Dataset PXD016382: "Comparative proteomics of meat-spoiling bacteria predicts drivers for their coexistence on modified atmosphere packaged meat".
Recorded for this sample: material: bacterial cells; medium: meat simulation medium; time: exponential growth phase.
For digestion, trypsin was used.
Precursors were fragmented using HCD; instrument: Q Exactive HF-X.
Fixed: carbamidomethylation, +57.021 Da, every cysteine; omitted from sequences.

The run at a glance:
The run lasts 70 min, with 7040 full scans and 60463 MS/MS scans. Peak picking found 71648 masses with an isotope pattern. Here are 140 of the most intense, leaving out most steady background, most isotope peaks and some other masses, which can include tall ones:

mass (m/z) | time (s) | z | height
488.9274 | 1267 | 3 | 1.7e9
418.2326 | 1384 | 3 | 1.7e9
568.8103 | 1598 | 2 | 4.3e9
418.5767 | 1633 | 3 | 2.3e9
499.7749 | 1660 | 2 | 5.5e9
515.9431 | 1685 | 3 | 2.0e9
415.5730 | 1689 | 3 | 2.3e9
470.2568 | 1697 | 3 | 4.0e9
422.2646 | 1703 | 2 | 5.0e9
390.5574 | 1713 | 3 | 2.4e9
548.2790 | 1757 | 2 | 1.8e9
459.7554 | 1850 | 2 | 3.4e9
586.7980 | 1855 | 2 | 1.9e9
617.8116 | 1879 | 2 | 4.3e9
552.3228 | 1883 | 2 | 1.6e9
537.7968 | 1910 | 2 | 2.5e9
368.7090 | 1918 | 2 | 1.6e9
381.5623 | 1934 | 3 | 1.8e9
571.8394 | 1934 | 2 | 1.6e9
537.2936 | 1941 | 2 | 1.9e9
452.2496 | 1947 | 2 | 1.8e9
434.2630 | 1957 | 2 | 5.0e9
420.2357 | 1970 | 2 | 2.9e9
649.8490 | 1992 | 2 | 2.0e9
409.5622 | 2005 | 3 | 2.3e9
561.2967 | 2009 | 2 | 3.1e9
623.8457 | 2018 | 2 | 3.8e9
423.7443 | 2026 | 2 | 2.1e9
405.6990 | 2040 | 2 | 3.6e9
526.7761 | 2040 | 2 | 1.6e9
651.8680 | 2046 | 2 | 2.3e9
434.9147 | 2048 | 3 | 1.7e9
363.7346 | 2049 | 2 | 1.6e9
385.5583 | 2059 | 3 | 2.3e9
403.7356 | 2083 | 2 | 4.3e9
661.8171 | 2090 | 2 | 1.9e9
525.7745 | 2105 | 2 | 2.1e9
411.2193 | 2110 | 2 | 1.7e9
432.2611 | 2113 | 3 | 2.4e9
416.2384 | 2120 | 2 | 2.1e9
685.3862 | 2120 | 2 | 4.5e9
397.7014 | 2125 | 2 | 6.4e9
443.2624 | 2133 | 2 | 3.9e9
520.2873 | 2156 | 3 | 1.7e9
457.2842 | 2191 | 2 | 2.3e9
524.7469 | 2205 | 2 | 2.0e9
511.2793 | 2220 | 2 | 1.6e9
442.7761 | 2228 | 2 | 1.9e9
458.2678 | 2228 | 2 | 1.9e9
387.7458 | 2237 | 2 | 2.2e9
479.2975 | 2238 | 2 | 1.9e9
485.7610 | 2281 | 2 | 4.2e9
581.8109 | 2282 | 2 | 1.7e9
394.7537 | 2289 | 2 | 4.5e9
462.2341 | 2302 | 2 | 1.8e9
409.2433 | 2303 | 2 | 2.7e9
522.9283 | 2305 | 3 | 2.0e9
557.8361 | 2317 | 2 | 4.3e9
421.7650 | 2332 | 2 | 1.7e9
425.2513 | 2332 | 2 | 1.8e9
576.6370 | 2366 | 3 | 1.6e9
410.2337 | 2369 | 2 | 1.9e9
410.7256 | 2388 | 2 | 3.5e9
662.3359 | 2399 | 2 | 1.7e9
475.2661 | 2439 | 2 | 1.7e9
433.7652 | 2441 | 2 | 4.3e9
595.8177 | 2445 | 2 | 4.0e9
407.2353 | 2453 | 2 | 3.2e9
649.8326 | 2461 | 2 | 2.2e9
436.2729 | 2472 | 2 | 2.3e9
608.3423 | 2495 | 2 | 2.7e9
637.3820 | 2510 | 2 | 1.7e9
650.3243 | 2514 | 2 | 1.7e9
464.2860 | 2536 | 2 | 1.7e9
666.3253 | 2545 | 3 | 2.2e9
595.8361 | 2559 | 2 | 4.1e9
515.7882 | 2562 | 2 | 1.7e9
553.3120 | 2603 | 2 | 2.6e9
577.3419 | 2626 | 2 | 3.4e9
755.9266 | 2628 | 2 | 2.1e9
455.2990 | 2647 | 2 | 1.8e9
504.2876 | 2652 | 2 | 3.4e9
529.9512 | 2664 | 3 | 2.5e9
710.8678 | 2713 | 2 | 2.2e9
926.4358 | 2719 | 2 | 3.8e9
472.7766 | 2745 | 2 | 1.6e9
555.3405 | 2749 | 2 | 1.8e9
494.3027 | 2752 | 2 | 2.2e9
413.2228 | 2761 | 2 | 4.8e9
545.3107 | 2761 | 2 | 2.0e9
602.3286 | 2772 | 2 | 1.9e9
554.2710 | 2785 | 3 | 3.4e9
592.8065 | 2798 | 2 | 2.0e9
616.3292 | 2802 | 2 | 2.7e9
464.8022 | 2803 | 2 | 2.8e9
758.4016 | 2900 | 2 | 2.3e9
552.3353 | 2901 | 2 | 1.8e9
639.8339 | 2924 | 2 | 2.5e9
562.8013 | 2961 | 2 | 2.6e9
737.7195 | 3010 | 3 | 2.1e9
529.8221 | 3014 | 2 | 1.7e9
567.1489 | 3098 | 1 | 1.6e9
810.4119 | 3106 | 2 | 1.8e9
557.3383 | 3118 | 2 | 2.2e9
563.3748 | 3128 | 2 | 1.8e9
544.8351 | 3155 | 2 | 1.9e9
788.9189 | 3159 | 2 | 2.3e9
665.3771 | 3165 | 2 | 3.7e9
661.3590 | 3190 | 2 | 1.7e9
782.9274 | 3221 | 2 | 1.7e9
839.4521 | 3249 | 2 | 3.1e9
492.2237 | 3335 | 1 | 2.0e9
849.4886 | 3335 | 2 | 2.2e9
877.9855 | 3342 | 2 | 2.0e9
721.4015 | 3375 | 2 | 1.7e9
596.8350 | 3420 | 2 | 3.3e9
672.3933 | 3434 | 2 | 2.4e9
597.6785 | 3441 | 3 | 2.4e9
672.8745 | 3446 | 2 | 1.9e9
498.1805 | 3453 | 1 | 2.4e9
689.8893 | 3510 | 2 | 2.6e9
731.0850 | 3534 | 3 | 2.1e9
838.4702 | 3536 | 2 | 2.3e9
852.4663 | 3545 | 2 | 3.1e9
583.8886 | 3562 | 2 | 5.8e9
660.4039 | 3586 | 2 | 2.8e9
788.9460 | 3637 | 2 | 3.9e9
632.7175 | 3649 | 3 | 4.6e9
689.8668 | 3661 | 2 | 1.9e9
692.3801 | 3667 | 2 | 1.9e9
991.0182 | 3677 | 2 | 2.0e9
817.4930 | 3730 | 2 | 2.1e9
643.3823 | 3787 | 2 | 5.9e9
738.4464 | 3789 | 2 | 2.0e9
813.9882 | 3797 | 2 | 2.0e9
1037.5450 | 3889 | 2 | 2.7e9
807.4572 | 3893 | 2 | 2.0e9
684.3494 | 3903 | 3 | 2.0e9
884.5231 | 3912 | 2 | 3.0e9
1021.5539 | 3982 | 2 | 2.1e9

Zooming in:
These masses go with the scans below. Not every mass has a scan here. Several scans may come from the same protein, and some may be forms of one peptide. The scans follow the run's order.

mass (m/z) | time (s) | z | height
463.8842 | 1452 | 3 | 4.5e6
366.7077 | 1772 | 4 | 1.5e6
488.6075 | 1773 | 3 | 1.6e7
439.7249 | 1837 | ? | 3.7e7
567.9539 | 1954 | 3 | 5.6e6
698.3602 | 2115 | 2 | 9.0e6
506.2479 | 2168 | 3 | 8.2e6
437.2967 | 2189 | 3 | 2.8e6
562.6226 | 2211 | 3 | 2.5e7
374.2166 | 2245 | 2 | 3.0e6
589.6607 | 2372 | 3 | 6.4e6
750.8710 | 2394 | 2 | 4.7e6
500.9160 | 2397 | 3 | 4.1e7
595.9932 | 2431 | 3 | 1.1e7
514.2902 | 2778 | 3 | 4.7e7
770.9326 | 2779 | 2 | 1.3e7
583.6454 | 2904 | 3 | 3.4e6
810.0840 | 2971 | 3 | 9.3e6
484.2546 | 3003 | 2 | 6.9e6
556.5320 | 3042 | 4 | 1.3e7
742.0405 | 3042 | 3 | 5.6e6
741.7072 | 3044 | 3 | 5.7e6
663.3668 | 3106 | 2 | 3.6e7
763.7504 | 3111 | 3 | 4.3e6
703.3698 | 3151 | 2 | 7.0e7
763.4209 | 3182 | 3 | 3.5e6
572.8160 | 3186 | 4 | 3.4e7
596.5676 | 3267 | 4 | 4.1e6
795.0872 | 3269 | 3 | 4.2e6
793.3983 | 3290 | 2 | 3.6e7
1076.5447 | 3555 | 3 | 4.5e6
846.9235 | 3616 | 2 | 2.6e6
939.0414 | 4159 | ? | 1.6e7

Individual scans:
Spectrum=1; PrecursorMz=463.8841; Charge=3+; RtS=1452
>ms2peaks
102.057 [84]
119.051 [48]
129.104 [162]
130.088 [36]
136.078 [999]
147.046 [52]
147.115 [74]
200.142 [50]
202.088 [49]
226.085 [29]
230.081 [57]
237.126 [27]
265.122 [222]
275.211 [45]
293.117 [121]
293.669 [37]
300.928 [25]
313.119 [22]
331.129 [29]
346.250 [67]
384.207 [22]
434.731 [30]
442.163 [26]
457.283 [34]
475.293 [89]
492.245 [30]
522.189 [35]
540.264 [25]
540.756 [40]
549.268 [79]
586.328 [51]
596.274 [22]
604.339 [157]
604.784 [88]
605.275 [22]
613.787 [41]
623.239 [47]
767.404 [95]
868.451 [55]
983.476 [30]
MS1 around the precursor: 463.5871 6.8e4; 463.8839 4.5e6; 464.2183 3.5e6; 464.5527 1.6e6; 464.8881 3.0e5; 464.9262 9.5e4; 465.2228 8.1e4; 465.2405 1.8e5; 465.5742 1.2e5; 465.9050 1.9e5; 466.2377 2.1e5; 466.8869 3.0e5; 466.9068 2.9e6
Sequences that fit:
1) YENDTYEEAKK (prob. 0.99)
Matched peaks: 147.12 = y1; 275.21 = y2; 346.25 = y3; 475.29 = y4; 604.34 = y5; 767.40 = y6; 384.21 = y6^2; 868.45 = y7; 434.73 = y7^2; 983.48 = y8; 492.25 = y8^2; 549.27 = y9^2; 613.79 = y10^2; 293.12 = b2; 522.19 = b4; 623.24 = b5; 129.10 = y1-18; 130.09 = y1-17; 457.28 = y4-18; 586.33 = y5-18; 293.67 = y5-18^2; 540.26 = y9-18^2; 540.76 = y9-17^2; 604.78 = y10-18^2; 605.28 = y10-17^2; 265.12 = a2; 200.14 = int. AK; 230.08 = int. ND; 313.12 = int. NDT-18; 331.13 = int. NDT; 102.06 = imm. E; 136.08 = imm. Y

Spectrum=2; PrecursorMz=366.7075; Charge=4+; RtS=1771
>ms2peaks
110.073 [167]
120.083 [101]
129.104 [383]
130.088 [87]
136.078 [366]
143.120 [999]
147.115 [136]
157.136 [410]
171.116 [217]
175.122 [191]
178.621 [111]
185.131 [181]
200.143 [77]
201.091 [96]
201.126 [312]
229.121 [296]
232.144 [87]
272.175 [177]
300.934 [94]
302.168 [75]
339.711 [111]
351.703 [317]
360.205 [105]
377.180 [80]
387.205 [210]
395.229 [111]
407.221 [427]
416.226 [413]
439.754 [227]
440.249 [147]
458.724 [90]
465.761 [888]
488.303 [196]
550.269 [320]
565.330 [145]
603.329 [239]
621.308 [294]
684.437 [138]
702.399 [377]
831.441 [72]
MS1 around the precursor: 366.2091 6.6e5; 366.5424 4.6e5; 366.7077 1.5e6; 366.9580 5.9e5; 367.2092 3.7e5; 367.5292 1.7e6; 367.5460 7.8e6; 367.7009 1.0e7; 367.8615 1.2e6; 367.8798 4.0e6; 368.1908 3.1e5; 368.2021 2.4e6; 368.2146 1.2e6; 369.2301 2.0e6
Sequences that fit:
1) AKSPDSGHPVELVK (prob. 0.90)
Matched peaks: 147.12 = y1; 488.30 = y4; 684.44 = y6; 439.75 = y8^2; 200.14 = b2; 129.10 = y1-18; 130.09 = y1-17; 110.07 = imm. H
Likely co-fragmented peptide: GLVEVDKQGR (3+), giving 171.12 = b2; 175.12 = y1; 232.14 = y2; 360.21 = y3; 603.33 = y5; 702.40 = y6; 831.44 = y7

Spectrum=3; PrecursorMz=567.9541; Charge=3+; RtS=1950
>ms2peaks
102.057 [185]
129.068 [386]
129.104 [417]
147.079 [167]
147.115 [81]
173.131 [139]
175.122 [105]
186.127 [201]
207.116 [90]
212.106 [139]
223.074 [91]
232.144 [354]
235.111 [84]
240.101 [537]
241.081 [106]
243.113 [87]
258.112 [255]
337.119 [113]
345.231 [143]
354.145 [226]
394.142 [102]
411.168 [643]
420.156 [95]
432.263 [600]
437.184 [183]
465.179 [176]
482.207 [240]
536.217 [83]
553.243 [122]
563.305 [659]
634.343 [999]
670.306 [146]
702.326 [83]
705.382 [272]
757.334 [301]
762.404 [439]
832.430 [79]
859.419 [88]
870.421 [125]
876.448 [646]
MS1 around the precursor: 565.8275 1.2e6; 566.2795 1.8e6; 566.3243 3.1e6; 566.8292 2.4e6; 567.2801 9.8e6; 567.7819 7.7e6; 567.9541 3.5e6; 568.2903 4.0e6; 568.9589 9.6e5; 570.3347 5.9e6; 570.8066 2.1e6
Sequences that fit:
1) GKLSEGM[Oxidation]ILSGEHDGR (prob. 0.90)
Matched peaks: 175.12 = y1; 232.14 = y2; 670.31 = y6; 757.33 = y7; 870.42 = y8; 702.33 = y13^2; 186.13 = b2; 832.43 = b8; 102.06 = imm. E
Likely co-fragmented peptide: EQNGAAMSLGR (2+), giving 258.11 = b2; 345.23 = y3; 432.26 = y4; 563.31 = y5; 634.34 = y6; 705.38 = y7; 762.40 = y8; 876.45 = y9

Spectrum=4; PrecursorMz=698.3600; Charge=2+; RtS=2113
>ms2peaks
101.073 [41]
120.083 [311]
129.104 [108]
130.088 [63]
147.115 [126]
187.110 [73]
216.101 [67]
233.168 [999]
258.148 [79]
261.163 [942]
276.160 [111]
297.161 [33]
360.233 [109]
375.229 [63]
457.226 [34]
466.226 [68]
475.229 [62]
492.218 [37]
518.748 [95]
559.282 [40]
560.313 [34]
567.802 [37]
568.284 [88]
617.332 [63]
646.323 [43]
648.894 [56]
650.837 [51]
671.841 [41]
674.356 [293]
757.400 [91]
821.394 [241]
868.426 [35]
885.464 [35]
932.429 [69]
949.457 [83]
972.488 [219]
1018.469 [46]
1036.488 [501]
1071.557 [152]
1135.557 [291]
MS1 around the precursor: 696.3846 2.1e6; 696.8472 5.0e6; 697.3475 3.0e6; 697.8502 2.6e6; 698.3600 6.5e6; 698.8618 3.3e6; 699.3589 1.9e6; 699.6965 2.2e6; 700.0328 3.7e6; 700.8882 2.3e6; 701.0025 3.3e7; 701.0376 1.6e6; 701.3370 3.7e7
Sequences that fit:
1) FIVSQM[Oxidation]GGGQVEK (prob. 0.99)
Matched peaks: 147.12 = y1; 276.16 = y2; 375.23 = y3; 560.31 = y5; 617.33 = y6; 674.36 = y7; 821.39 = y8; 949.46 = y9; 475.23 = y9^2; 1036.49 = y10; 518.75 = y10^2; 1135.56 = y11; 568.28 = y11^2; 261.16 = b2; 360.23 = b3; 129.10 = y1-18; 130.09 = y1-17; 258.15 = y2-18; 757.40 = y8-64; 932.43 = y9-17; 466.23 = y9-18^2; 972.49 = y10-64; 1018.47 = y10-18; 1071.56 = y11-64; 559.28 = y11-18^2; 233.17 = a2; 187.11 = int. VS; 216.10 = int. SQ; 101.07 = imm. Q; 120.08 = imm. F

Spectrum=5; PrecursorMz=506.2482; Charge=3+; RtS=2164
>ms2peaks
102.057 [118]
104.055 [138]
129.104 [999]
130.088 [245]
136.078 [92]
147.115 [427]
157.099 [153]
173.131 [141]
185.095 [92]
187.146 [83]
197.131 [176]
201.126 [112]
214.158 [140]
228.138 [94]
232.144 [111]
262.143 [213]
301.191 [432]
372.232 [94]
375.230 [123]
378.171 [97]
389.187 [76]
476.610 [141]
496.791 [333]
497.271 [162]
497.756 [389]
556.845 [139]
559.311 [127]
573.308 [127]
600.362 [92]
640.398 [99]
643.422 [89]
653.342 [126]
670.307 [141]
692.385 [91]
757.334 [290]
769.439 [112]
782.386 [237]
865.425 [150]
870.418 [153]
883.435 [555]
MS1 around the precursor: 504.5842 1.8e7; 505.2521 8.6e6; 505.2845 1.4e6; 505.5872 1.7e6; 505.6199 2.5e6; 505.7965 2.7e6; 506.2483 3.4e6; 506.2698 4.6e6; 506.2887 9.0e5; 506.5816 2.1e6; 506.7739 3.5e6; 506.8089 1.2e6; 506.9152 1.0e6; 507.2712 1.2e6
Against scan 3, the neutral mass is about 185.12 Da lighter. The peaks in common include scan 3's y2, y7 and y8.
Sequences that fit:
1) LSEGM[Oxidation]ILSGEHDGR (prob. 0.90)
Matched peaks: 232.14 = y2; 757.33 = y7; 870.42 = y8; 201.13 = b2; 173.13 = a2; 104.06 = imm. M

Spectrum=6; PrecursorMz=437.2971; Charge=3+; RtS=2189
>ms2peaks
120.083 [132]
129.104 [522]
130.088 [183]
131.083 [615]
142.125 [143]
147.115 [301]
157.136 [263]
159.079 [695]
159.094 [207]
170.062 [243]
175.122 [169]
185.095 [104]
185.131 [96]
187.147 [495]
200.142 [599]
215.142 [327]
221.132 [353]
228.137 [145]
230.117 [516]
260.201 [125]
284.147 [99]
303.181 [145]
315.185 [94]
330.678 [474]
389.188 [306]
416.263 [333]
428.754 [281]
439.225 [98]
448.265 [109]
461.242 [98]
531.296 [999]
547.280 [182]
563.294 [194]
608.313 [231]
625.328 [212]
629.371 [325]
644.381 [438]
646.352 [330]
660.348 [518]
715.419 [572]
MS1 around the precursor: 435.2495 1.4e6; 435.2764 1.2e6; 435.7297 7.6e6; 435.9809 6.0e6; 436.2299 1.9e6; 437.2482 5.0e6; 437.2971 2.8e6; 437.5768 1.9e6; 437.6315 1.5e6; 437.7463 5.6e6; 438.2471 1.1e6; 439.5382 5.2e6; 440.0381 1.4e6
Sequences that fit:
1) KVTIVANLKPVK (prob. 0.60)
2) other (prob. 0.40)
Matched peaks: 147.12 = y1; 130.09 = y1-17

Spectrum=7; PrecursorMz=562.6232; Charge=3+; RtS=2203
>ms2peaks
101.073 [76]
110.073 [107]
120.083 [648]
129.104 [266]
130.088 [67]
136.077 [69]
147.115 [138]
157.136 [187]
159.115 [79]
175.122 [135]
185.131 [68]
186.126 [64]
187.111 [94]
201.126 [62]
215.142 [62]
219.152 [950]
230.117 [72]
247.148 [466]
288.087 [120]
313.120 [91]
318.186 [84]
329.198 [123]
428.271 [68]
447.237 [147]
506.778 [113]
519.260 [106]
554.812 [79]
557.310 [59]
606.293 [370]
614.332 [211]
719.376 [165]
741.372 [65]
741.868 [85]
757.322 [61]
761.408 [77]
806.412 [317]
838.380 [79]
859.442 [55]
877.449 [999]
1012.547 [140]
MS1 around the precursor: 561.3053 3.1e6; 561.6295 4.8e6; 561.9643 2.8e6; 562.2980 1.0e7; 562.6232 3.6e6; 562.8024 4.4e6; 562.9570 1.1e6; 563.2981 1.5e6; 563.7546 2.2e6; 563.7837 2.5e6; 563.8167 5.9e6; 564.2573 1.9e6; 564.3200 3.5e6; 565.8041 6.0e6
Compared with scan 3, this peptide measures about 15.99 Da lighter. Shared peaks include scan 3's b2, y1 and y7.
Sequences that fit:
1) GKLSEGMILSGEHDGR (prob. 0.60)
2) other (prob. 0.40)
Matched peaks: 175.12 = y1; 757.32 = y7; 186.13 = b2; 741.87 = y14-18^2; 110.07 = imm. H

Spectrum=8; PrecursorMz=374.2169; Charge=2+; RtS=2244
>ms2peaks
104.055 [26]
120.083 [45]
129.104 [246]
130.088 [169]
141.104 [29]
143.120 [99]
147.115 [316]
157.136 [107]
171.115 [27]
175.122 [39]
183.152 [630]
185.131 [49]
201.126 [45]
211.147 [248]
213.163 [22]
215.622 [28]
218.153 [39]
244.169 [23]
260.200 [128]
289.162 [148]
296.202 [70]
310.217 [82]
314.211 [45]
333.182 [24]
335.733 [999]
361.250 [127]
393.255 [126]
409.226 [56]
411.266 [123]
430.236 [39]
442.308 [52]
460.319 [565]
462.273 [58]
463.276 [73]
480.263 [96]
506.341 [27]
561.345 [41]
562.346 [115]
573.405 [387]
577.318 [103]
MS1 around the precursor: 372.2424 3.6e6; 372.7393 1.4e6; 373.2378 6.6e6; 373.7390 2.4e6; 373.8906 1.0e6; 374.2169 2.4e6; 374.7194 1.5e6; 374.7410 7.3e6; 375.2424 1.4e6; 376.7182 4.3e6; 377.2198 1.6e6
Sequences that fit:
1) GIPASFR (prob. 0.90)
Matched peaks: 175.12 = y1; 409.23 = y3; 480.26 = y4; 577.32 = y5; 289.16 = y5^2; 171.12 = b2; 143.12 = a2; 120.08 = imm. F

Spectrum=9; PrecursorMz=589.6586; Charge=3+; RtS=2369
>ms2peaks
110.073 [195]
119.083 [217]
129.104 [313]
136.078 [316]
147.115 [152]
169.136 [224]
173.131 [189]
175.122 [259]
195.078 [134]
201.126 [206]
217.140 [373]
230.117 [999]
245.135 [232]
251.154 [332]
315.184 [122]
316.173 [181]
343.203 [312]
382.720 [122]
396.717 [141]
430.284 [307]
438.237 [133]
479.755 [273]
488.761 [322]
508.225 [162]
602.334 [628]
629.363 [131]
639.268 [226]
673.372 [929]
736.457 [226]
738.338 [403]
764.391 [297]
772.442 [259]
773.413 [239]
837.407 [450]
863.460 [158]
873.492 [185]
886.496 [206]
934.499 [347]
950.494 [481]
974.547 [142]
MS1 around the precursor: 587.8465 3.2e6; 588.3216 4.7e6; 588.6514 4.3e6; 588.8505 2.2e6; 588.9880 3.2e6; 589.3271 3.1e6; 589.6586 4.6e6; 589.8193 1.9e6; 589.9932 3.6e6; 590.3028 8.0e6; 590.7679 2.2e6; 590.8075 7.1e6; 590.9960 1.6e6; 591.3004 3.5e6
Sequences that fit:
1) LHIGHAYTTVAGDAIAR with an M+1 precursor (prob. 0.99)
Matched peaks: 175.12 = y1; 430.28 = y4; 602.33 = y6; 673.37 = y7; 772.44 = y8; 873.49 = y9; 974.55 = y10; 251.15 = b2; 629.36 = b6; 315.18 = b6^2; 396.72 = b7^2; 438.24 = b8-18^2; 488.76 = b9-18^2; 110.07 = imm. H; 136.08 = imm. Y

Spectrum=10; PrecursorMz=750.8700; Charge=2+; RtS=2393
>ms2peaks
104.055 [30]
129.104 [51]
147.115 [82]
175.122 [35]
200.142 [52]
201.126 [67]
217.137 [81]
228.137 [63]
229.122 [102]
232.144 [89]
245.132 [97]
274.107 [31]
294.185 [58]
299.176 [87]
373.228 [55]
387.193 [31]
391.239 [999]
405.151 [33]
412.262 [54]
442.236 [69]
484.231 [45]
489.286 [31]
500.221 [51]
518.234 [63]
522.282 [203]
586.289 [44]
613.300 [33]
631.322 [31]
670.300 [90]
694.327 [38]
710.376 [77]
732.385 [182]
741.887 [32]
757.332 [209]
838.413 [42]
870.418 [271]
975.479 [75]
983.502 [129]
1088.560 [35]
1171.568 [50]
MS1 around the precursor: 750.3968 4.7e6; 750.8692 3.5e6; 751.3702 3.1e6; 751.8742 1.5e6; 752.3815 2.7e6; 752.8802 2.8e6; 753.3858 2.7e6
Against scan 5, the neutral mass is about 16.00 Da lighter. Recurring here: scan 5's b2, y2, y7 and y8.
Sequences that fit:
1) LSEGMILSGEHDGR (prob. 0.99)
Matched peaks: 175.12 = y1; 232.14 = y2; 484.23 = y4; 670.30 = y6; 757.33 = y7; 870.42 = y8; 983.50 = y9; 1171.57 = y11; 586.29 = y11^2; 694.33 = y13^2; 201.13 = b2; 387.19 = b4; 518.23 = b5; 631.32 = b6; 500.22 = b5-18; 274.11 = int. SEG; 405.15 = int. SEGM; 104.06 = imm. M

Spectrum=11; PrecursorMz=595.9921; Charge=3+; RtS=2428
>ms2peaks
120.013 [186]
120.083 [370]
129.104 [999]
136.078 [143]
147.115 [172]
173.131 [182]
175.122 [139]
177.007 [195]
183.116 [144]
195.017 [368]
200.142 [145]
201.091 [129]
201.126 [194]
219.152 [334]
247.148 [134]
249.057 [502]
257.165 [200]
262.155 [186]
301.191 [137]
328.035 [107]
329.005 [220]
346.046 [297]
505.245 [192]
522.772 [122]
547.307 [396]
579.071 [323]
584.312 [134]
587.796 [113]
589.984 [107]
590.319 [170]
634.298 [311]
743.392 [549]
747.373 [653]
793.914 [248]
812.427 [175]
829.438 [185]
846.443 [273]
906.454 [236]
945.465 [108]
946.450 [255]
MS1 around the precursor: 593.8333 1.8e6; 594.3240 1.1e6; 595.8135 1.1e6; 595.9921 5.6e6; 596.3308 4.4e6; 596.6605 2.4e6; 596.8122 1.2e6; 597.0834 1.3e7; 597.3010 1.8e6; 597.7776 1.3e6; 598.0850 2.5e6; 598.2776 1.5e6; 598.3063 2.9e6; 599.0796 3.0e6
Sequences that fit:
1) KATPADIDKVIENESR (prob. 0.99)
Matched peaks: 175.12 = y1; 262.16 = y2; 505.25 = y4; 747.37 = y6; 846.44 = y7; 743.39 = y13^2; 793.91 = y14^2; 829.44 = y15^2; 200.14 = b2; 301.19 = b3; 584.31 = b6; 812.43 = b8; 183.12 = b2-17; 589.98 = parent-18^3; 590.32 = parent-17^3

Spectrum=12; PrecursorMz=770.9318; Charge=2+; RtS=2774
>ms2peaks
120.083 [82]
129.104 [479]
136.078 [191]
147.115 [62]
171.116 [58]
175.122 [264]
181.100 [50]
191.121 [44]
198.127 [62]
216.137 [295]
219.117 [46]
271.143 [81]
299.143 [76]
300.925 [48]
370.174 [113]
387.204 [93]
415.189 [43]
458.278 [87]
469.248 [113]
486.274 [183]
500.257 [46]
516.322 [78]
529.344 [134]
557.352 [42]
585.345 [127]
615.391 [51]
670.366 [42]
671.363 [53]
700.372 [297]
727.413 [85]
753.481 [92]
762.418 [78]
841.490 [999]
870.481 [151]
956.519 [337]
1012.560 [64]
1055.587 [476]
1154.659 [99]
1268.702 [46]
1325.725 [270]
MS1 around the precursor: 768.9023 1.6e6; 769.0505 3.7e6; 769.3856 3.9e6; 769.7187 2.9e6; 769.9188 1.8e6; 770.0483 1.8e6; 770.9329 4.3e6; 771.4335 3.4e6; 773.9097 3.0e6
Sequences that fit:
1) SKGNVVDPEVLIDR (prob. 0.99)
Matched peaks: 175.12 = y1; 516.32 = y4; 615.39 = y5; 841.49 = y7; 956.52 = y8; 1055.59 = y9; 1154.66 = y10; 1268.70 = y11; 1325.73 = y12; 727.41 = y13^2; 216.14 = b2; 387.20 = b4; 486.27 = b5; 585.35 = b6; 700.37 = b7; 198.13 = b2-18; 370.17 = b4-17; 469.25 = b5-17; 458.28 = a5; 557.35 = a6; 762.42 = parent-17^2; 271.14 = int. GNV

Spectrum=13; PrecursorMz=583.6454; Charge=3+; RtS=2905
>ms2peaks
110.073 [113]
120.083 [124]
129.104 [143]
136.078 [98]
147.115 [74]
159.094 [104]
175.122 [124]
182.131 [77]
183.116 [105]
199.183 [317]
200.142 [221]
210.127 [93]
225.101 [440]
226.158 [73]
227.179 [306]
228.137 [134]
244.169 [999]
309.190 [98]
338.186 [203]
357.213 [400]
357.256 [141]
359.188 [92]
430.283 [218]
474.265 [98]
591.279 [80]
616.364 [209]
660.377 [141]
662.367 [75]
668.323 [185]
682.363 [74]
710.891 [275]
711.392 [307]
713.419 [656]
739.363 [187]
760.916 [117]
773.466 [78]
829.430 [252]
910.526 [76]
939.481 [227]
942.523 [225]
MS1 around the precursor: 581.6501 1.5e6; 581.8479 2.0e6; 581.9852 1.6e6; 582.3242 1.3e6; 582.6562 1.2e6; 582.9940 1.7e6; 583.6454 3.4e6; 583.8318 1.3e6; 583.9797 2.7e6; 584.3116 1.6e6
Sequences that fit:
1) TNKYIDETAPWALAR (prob. 0.90)
Matched peaks: 175.12 = y1; 430.28 = y4; 616.36 = y5; 713.42 = y6; 357.21 = y6^2; 359.19 = b6-18^2; 136.08 = imm. Y; 159.09 = imm. W

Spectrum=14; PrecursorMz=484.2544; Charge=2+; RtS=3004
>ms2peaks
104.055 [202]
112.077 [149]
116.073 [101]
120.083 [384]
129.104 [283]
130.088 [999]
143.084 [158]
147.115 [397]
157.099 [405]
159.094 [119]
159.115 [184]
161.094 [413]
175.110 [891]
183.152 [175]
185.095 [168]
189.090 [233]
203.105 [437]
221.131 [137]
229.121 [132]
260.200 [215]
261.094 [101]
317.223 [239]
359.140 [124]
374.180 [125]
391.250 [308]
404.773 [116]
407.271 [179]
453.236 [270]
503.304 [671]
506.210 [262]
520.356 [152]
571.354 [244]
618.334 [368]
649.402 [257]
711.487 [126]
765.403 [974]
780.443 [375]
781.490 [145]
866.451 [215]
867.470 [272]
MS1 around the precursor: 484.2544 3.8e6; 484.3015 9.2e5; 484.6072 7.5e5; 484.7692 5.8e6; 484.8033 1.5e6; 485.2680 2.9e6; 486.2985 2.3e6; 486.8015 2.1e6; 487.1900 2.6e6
Sequences that fit:
1) TTFDWGIK (prob. 0.99)
Matched peaks: 147.12 = y1; 260.20 = y2; 317.22 = y3; 503.30 = y4; 618.33 = y5; 765.40 = y6; 866.45 = y7; 203.11 = b2; 129.10 = y1-18; 130.09 = y1-17; 185.10 = b2-18; 175.11 = a2; 359.14 = int. DWG; 506.21 = int. FDWG; 120.08 = imm. F; 159.09 = imm. W
Likely co-fragmented peptide: TSMEIFIK (2+), giving 189.09 = b2; 407.27 = y3; 520.36 = y4; 649.40 = y5; 780.44 = y6

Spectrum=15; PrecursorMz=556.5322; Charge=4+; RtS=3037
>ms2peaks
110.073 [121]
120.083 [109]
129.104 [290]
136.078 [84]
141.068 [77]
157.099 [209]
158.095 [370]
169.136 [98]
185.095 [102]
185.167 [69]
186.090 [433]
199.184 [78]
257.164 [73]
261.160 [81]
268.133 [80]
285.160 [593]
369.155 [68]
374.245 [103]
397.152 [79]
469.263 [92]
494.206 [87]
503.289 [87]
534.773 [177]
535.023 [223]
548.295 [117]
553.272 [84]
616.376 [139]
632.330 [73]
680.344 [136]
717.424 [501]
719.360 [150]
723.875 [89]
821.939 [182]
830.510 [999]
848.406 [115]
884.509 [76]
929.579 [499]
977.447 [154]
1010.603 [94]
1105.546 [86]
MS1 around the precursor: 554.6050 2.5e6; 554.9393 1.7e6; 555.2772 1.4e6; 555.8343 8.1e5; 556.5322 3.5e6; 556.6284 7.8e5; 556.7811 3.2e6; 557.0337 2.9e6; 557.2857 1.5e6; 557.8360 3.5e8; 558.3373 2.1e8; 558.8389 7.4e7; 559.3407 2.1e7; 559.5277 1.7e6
Sequences that fit:
1) SPDSGHPVELVKEESYFFR (prob. 0.99)
Matched peaks: 469.26 = y3; 632.33 = y4; 719.36 = y5; 848.41 = y6; 977.45 = y7; 1105.55 = y8; 553.27 = y8^2; 723.88 = y11^2; 821.94 = y13^2; 548.30 = y13^3; 680.34 = y17^3; 534.77 = y18^4; 185.10 = b2; 158.10 = y1-17; 157.10 = a2; 397.15 = int. DSGH; 494.21 = int. PDSGH; 110.07 = imm. H; 120.08 = imm. F; 136.08 = imm. Y; 535.02 = y18^4+i

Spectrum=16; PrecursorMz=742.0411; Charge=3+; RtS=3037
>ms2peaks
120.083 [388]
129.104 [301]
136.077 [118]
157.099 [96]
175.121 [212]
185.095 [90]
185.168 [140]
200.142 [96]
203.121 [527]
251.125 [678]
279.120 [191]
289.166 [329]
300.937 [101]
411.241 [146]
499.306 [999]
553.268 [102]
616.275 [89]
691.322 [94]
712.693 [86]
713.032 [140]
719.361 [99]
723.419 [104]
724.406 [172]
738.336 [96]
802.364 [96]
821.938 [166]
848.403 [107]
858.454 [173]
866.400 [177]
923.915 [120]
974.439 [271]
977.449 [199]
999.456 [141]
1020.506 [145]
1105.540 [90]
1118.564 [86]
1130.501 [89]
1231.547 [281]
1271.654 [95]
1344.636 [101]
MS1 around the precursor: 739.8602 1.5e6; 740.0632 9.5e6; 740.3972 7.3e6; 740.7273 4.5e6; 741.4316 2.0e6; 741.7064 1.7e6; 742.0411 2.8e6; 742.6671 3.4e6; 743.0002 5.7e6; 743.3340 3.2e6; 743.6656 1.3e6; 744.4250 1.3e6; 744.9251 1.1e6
Sequences that fit:
1) SPDSGHPVELVKEESYFFR with an M+1 precursor (prob. 0.90)
Matched peaks: 175.12 = y1; 719.36 = y5; 848.40 = y6; 977.45 = y7; 1105.54 = y8; 821.94 = y13^2; 712.69 = y18^3; 185.10 = b2; 1118.56 = b11; 157.10 = a2; 120.08 = imm. F; 136.08 = imm. Y; 713.03 = y18^3+i

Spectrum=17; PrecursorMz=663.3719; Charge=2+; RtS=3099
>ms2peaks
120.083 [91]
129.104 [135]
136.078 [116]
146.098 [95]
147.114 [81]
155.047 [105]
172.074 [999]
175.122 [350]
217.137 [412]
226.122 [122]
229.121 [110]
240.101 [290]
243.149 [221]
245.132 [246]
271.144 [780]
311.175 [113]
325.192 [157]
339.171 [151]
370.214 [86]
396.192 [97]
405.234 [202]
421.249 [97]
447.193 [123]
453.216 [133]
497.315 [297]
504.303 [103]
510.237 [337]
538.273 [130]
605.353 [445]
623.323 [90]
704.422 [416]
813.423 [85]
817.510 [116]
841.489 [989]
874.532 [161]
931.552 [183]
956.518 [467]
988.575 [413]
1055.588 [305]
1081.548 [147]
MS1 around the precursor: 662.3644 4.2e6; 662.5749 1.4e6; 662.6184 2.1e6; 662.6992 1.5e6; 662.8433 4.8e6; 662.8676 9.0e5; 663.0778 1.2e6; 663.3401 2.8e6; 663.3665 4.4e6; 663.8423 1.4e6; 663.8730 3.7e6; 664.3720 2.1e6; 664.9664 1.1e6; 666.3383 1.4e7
Compared with scan 12, this peptide measures about 215.12 Da lighter. The peaks in common include scan 12's y1, y7, y8 and y9.
Sequences that fit:
1) GNVVDPEVLIDR (prob. 0.90)
Matched peaks: 175.12 = y1; 841.49 = y7; 421.25 = y7^2; 956.52 = y8; 1055.59 = y9; 172.07 = b2; 271.14 = b3; 370.21 = b4; 155.05 = b2-17; 243.15 = a3; 229.12 = int. EV

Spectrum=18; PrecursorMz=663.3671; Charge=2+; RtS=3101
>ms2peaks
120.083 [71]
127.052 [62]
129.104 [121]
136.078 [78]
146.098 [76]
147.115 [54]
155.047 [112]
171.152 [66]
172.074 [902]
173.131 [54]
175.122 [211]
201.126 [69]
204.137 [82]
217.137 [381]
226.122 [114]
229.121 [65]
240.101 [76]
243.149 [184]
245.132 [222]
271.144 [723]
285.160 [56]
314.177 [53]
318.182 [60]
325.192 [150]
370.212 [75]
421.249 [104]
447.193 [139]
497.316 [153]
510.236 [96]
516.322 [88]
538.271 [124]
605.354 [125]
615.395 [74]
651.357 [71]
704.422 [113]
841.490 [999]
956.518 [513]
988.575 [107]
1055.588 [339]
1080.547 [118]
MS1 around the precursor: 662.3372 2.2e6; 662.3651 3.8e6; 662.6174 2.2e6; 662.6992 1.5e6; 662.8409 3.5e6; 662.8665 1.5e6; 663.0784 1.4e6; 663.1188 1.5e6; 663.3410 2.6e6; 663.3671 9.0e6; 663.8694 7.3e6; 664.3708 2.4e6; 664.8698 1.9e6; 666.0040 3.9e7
Same precursor as scan 17 and at about the same time. The peaks in common include scan 17's b2, b3, b4, y1, y7, y7^2, y8 and y9.
Sequences that fit:
1) GNVVDPEVLIDR (prob. 0.99)
Matched peaks: 175.12 = y1; 516.32 = y4; 615.40 = y5; 841.49 = y7; 421.25 = y7^2; 956.52 = y8; 1055.59 = y9; 172.07 = b2; 271.14 = b3; 370.21 = b4; 155.05 = b2-17; 243.15 = a3; 201.13 = int. EV-28; 229.12 = int. EV; 314.18 = int. VVD

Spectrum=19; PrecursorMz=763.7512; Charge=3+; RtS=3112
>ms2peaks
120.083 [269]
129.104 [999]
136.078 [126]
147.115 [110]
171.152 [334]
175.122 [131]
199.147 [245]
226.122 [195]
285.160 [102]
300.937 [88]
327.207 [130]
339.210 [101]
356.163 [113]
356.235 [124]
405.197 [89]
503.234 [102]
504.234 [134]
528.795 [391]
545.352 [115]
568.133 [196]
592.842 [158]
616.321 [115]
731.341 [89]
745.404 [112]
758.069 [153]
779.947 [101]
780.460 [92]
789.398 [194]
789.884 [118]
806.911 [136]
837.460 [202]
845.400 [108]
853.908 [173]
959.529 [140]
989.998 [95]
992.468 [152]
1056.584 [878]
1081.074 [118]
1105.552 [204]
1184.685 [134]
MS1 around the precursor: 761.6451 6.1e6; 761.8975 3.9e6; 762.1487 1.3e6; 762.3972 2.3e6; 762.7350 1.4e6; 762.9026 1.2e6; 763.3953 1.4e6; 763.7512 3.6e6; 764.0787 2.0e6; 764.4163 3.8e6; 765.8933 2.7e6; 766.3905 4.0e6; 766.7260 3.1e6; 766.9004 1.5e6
Sequences that fit:
1) KNEMIN[Deamidated]NFIKPGLEDLAVSR (prob. 0.90)
Matched peaks: 175.12 = y1; 545.35 = y5; 959.53 = y9; 1056.58 = y10; 528.80 = y10^2; 1184.69 = y11; 592.84 = y11^2; 779.95 = y14^2; 837.46 = y15^2; 1081.07 = y19^2; 503.23 = b4; 616.32 = b5; 731.34 = b6; 845.40 = b7; 992.47 = b8; 1105.55 = b9; 226.12 = b2-17; 806.91 = b14-17^2; 758.07 = parent-17^3; 120.08 = imm. F

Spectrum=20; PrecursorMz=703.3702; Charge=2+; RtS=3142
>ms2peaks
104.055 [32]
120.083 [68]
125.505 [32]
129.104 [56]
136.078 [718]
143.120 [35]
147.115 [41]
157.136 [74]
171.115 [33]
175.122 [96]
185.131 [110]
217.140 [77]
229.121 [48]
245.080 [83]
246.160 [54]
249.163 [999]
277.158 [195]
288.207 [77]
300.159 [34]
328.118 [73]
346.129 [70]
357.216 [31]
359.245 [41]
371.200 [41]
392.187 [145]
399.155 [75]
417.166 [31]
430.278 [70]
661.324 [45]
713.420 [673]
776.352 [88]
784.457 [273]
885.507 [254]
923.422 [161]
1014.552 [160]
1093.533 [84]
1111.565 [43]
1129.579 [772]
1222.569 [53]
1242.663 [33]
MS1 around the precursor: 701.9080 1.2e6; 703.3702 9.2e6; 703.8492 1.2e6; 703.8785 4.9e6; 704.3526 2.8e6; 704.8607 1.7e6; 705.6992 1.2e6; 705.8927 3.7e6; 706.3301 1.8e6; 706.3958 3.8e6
Relative to scan 13, the neutral mass is about 343.19 Da lighter. Shared peaks include that scan's y1, y6 and y6^2.
Sequences that fit:
1) YIDETAPWALAR (prob. 0.99)
Matched peaks: 175.12 = y1; 246.16 = y2; 359.25 = y3; 713.42 = y6; 357.22 = y6^2; 784.46 = y7; 885.51 = y8; 1014.55 = y9; 1129.58 = y10; 1242.66 = y11; 277.16 = b2; 392.19 = b3; 1111.57 = y10-18; 249.16 = a2; 229.12 = int. ID; 245.08 = int. DE; 328.12 = int. DET-18; 346.13 = int. DET; 417.17 = int. DETA; 136.08 = imm. Y
Likely co-fragmented peptide: LAEGLFDEEDLR (2+), giving 185.13 = b2; 288.21 = y2; 371.20 = b4; 661.32 = y5; 776.35 = y6; 923.42 = y7; 1093.53 = y9; 1222.57 = y10

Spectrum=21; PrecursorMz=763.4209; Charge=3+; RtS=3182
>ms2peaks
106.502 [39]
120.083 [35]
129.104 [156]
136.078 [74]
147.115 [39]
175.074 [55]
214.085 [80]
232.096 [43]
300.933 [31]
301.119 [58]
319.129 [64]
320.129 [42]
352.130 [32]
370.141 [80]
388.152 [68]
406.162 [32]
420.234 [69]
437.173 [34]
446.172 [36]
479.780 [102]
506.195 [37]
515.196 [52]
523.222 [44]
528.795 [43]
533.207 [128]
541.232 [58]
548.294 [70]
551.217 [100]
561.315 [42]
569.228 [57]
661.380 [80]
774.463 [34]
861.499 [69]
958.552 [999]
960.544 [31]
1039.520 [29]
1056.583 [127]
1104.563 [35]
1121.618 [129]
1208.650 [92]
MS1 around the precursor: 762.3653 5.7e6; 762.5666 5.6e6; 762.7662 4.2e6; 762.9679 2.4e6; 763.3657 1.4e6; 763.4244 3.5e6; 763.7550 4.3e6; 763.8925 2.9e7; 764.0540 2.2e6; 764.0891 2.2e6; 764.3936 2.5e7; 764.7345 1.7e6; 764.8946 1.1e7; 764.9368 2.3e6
Compared with scan 19, the neutral mass is about 0.99 Da lighter. The peaks in common include scan 19's y10 and y10^2. Moved by the same mass: scan 19's b9 to 1104.56.
Sequences that fit:
1) KNEMINNFIKPGLEDLAVSR (prob. 0.60)
2) other (prob. 0.40)
Matched peaks: 1056.58 = y10; 528.80 = y10^2; 1104.56 = b9; 120.08 = imm. F

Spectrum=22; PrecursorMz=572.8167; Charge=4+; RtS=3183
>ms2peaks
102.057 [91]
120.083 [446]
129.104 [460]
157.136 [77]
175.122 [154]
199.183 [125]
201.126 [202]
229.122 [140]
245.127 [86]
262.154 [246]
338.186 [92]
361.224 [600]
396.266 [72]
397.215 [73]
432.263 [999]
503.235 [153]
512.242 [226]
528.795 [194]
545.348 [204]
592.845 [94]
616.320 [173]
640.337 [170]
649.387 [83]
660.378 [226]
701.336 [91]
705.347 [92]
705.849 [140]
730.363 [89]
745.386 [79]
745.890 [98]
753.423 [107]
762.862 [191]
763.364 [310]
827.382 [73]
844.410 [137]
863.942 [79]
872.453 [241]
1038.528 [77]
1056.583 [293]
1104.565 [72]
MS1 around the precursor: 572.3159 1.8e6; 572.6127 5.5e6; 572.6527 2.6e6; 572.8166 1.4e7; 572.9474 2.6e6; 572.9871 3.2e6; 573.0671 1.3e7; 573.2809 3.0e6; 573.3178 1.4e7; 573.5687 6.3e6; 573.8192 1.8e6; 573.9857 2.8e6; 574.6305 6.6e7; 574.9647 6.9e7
Relative to scan 19, the neutral mass is about 0.99 Da lighter. Shared peaks include scan 19's b4, b5, y1, y5, y10, y10^2 and y11^2. Moved by the same mass: scan 19's b6 to 730.36, b7 to 844.41, b9 to 1104.57.
Sequences that fit:
1) KNEMINNFIKPGLEDLAVSR (prob. 0.99)
Matched peaks: 175.12 = y1; 262.15 = y2; 361.22 = y3; 432.26 = y4; 545.35 = y5; 660.38 = y6; 1056.58 = y10; 528.80 = y10^2; 592.85 = y11^2; 649.39 = y12^2; 503.24 = b4; 616.32 = b5; 730.36 = b6; 844.41 = b7; 1104.57 = b9; 872.45 = b15^2; 245.13 = y2-17; 827.38 = b7-17; 863.94 = b15-17^2; 201.13 = int. DL-28; 229.12 = int. DL; 396.27 = int. IKPG; 397.22 = int. PGLE; 512.24 = int. PGLED; 102.06 = imm. E; 120.08 = imm. F

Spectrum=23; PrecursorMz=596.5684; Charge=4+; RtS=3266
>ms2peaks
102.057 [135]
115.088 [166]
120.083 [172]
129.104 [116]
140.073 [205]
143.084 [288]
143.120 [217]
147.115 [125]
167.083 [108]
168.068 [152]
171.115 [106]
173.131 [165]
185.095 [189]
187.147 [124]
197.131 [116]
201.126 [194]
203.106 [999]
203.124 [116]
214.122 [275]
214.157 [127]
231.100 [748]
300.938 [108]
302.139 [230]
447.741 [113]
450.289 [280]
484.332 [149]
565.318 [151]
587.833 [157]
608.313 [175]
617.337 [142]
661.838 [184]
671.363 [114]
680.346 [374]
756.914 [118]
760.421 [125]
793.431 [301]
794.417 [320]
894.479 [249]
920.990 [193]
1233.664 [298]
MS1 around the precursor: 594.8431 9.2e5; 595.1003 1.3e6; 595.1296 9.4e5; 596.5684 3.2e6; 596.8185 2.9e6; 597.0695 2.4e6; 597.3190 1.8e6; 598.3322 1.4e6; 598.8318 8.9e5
Sequences that fit:
1) TEAAAVEVEHLPEITIDDFRK (prob. 0.99)
Matched peaks: 147.12 = y1; 450.29 = y3; 565.32 = y4; 680.35 = y5; 793.43 = y6; 894.48 = y7; 447.74 = y7^2; 1233.66 = y10; 617.34 = y10^2; 920.99 = y15^2; 231.10 = b2; 302.14 = b3; 129.10 = y1-18; 203.11 = a2; 115.09 = int. AA-28; 143.08 = int. AA; 143.12 = int. AV-28; 171.12 = int. AV; 214.12 = int. AAA; 102.06 = imm. E; 120.08 = imm. F

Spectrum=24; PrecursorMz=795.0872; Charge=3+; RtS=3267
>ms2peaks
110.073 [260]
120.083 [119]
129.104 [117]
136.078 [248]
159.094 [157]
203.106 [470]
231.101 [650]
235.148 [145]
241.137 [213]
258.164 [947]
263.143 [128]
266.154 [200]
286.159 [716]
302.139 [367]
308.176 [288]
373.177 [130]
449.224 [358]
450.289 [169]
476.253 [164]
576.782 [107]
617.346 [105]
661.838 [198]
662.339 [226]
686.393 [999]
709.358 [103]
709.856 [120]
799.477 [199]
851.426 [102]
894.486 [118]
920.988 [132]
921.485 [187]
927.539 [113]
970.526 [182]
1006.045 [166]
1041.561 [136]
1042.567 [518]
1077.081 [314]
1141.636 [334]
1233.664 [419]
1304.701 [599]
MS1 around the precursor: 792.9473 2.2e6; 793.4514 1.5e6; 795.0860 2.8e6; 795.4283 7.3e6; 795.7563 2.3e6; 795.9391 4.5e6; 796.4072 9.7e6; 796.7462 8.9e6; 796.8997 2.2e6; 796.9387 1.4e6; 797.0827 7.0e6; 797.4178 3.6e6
The same neutral mass as scan 23, at another charge and at about the same time. The peaks in common include scan 23's b2, b3, y3, y7, y10 and y15^2.
Sequences that fit:
1) TEAAAVEVEHLPEITIDDFRK (prob. 0.90)
Matched peaks: 450.29 = y3; 894.49 = y7; 1233.66 = y10; 920.99 = y15^2; 970.53 = y16^2; 1006.05 = y17^2; 1041.56 = y18^2; 1077.08 = y19^2; 231.10 = b2; 302.14 = b3; 373.18 = b4; 129.10 = y1-18; 662.34 = y5-18; 203.11 = a2; 110.07 = imm. H; 120.08 = imm. F; 921.49 = y15^2+i
Likely co-fragmented peptide: WVYVDQLPLSANGK (2+), giving 286.16 = b2; 449.22 = b3; 476.25 = y5; 686.39 = y7; 799.48 = y8; 927.54 = y9; 1042.57 = y10; 1141.64 = y11; 1304.70 = y12

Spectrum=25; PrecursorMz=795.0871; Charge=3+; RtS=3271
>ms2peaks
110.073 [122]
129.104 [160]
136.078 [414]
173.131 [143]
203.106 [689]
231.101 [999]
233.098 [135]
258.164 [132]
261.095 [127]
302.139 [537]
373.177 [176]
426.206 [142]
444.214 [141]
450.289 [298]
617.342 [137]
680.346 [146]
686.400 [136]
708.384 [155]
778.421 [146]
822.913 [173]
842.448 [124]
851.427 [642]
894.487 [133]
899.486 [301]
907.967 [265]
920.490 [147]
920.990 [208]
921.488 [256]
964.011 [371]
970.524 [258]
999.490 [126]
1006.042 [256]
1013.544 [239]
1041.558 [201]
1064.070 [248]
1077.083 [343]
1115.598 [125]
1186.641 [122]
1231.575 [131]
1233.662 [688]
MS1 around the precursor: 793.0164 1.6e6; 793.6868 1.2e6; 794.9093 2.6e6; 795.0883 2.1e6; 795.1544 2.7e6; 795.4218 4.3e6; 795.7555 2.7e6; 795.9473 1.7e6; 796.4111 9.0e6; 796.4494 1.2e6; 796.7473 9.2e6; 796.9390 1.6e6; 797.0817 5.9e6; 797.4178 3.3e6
The same precursor as scan 24 and at about the same time. The peaks in common include that scan's y3, y7, y10, y15^2, y16^2, y17^2, y18^2 and y19^2.
Sequences that fit:
1) TEAAAVEVEHLPEITIDDFRK (prob. 0.90)
Matched peaks: 450.29 = y3; 680.35 = y5; 894.49 = y7; 1233.66 = y10; 617.34 = y10^2; 920.99 = y15^2; 970.52 = y16^2; 1006.04 = y17^2; 1041.56 = y18^2; 1077.08 = y19^2; 231.10 = b2; 302.14 = b3; 373.18 = b4; 444.21 = b5; 129.10 = y1-18; 426.21 = b5-18; 203.11 = a2; 110.07 = imm. H; 921.49 = y15^2+i

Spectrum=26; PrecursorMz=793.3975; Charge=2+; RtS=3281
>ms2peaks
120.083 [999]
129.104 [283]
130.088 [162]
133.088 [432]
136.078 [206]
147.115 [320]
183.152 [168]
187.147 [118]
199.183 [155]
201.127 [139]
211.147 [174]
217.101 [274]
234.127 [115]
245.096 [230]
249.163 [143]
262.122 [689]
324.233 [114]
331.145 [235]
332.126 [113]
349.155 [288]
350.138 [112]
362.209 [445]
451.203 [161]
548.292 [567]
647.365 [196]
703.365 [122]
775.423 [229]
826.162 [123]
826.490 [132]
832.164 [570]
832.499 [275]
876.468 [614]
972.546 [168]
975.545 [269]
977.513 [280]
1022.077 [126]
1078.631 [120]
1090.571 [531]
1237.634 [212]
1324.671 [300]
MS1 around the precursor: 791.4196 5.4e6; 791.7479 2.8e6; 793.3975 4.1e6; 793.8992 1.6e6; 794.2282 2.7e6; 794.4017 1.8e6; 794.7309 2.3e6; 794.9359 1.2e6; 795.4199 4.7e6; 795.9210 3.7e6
Sequences that fit:
1) FNSFDVTQVWSQK (prob. 0.99)
Matched peaks: 147.12 = y1; 362.21 = y3; 548.29 = y4; 647.37 = y5; 775.42 = y6; 876.47 = y7; 975.55 = y8; 1090.57 = y9; 1237.63 = y10; 1324.67 = y11; 262.12 = b2; 349.16 = b3; 129.10 = y1-18; 130.09 = y1-17; 245.10 = b2-17; 331.15 = b3-18; 332.13 = b3-17; 234.13 = a2; 201.13 = int. VT; 350.14 = int. SFD; 120.08 = imm. F

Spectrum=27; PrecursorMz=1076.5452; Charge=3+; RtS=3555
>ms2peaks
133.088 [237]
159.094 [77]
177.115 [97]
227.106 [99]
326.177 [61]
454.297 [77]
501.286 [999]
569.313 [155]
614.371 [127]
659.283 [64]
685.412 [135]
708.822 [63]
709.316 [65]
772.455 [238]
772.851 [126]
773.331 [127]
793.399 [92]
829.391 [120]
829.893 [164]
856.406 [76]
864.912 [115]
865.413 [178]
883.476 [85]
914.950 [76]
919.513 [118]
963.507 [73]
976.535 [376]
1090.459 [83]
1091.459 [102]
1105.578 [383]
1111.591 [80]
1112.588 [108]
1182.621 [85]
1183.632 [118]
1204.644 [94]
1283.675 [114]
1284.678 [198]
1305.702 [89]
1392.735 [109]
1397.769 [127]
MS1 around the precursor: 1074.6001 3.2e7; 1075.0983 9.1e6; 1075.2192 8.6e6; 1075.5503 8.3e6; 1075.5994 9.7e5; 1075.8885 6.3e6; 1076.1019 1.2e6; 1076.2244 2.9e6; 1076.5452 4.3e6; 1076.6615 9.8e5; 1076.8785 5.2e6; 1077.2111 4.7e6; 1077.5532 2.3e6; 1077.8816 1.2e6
Sequences that fit:
1) KM[Oxidation]FEQLGLDATGLNDWSTVEGFSAIPAGTR (prob. 0.90)
Matched peaks: 501.29 = y5; 614.37 = y6; 685.41 = y7; 919.51 = y9; 976.54 = y10; 1105.58 = y11; 1204.64 = y12; 1305.70 = y13; 1392.74 = y14; 793.40 = b6; 963.51 = b8; 159.09 = imm. W

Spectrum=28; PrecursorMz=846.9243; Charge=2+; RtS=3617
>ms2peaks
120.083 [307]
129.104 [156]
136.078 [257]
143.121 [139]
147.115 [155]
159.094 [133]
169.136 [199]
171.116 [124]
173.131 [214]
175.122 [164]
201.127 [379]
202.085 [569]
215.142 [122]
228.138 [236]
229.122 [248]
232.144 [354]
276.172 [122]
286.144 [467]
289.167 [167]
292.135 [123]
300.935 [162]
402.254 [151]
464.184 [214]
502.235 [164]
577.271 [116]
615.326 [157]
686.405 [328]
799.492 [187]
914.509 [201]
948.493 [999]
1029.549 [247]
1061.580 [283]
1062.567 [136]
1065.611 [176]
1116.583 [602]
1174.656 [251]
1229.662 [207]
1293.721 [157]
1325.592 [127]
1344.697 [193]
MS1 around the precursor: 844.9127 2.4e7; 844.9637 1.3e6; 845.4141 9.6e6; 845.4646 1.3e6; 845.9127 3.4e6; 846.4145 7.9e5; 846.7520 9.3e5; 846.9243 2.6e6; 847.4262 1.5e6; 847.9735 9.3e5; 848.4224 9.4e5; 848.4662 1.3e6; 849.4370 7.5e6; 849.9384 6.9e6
Sequences that fit:
1) SNFDLSN[Deamidated]DLGNLLNR (prob. 0.99)
Matched peaks: 175.12 = y1; 289.17 = y2; 402.25 = y3; 686.41 = y6; 799.49 = y7; 1029.55 = y9; 1116.58 = y10; 1229.66 = y11; 1344.70 = y12; 202.09 = b2; 464.18 = b4; 577.27 = b5; 286.14 = int. DLG; 120.08 = imm. F

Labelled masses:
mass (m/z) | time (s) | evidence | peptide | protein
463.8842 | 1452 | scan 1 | YENDTYEEAKK | Stage 0 sporulation protein (A0A1D2JYR3)
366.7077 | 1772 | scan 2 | AKSPDSGHPVELVK | metS
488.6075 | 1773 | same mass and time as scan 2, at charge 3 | AKSPDSGHPVELVK | metS
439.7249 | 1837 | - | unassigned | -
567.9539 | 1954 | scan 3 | GKLSEGM[Oxidation]ILSGEHDGR | metS
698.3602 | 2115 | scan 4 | FIVSQM[Oxidation]GGGQVEK | metS
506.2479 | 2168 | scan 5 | LSEGM[Oxidation]ILSGEHDGR | metS
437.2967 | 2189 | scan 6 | KVTIVANLKPVK (uncertain) | metS, if the peptide is right
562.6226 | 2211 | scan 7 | GKLSEGMILSGEHDGR (uncertain) | metS, if the peptide is right
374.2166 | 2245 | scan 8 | GIPASFR | Catalase (A0A1D2LC32)
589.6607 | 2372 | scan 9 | LHIGHAYTTVAGDAIAR with an M+1 precursor | metS
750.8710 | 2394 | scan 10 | LSEGMILSGEHDGR | metS
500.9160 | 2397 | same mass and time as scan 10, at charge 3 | LSEGMILSGEHDGR | metS
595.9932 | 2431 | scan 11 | KATPADIDKVIENESR | Stage 0 sporulation protein (A0A1D2JYR3)
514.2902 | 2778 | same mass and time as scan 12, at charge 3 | SKGNVVDPEVLIDR | metS
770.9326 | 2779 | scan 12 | SKGNVVDPEVLIDR | metS
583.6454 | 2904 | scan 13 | TNKYIDETAPWALAR | metS
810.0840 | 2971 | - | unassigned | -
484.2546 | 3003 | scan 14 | TTFDWGIK | metS
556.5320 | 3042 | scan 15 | SPDSGHPVELVKEESYFFR | metS
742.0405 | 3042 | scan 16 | SPDSGHPVELVKEESYFFR with an M+1 precursor | metS
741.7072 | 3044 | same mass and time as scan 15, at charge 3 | SPDSGHPVELVKEESYFFR | metS
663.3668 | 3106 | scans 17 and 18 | GNVVDPEVLIDR | metS
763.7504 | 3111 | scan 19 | KNEMIN[Deamidated]NFIKPGLEDLAVSR | metS
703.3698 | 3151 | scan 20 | YIDETAPWALAR | metS
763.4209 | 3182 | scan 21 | KNEMINNFIKPGLEDLAVSR (uncertain) | metS, if the peptide is right
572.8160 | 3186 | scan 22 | KNEMINNFIKPGLEDLAVSR | metS
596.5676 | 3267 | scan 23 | TEAAAVEVEHLPEITIDDFRK | metS
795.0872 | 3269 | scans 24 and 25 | TEAAAVEVEHLPEITIDDFRK | metS
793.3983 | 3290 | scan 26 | FNSFDVTQVWSQK | Catalase (A0A1D2LC32)
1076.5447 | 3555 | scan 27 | KM[Oxidation]FEQLGLDATGLNDWSTVEGFSAIPAGTR | metS
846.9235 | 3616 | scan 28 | SNFDLSN[Deamidated]DLGNLLNR | metS
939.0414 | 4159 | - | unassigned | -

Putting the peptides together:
- Scans 1 and 11: 2 peptides of Stage 0 sporulation protein (CNY62_06090, A0A1D2JYR3). These scans cover residues 66-81 and 207-217 of its 271 residues.
- Scans 2, 3, 4, 5, 9, 10, 12, 13, 14, 15, 16, 17, 18, 19, 20, 22, 23, 24, 25, 27 and 28: 15 peptides of Methionine--tRNA ligase (metS, A0A1D2KGM5). These scans cover residues 21-37, 156-176, 201-228, 315-328, 359-373, 434-448, 484-513, 533-566 and 632-647 of its 664 residues. Scans 6, 7 and 21 may belong here too.
- Scans 8 and 26: 2 peptides of Catalase (CNY62_08545, A0A1D2LC32). These scans cover residues 186-192 and 276-288 of its 486 residues.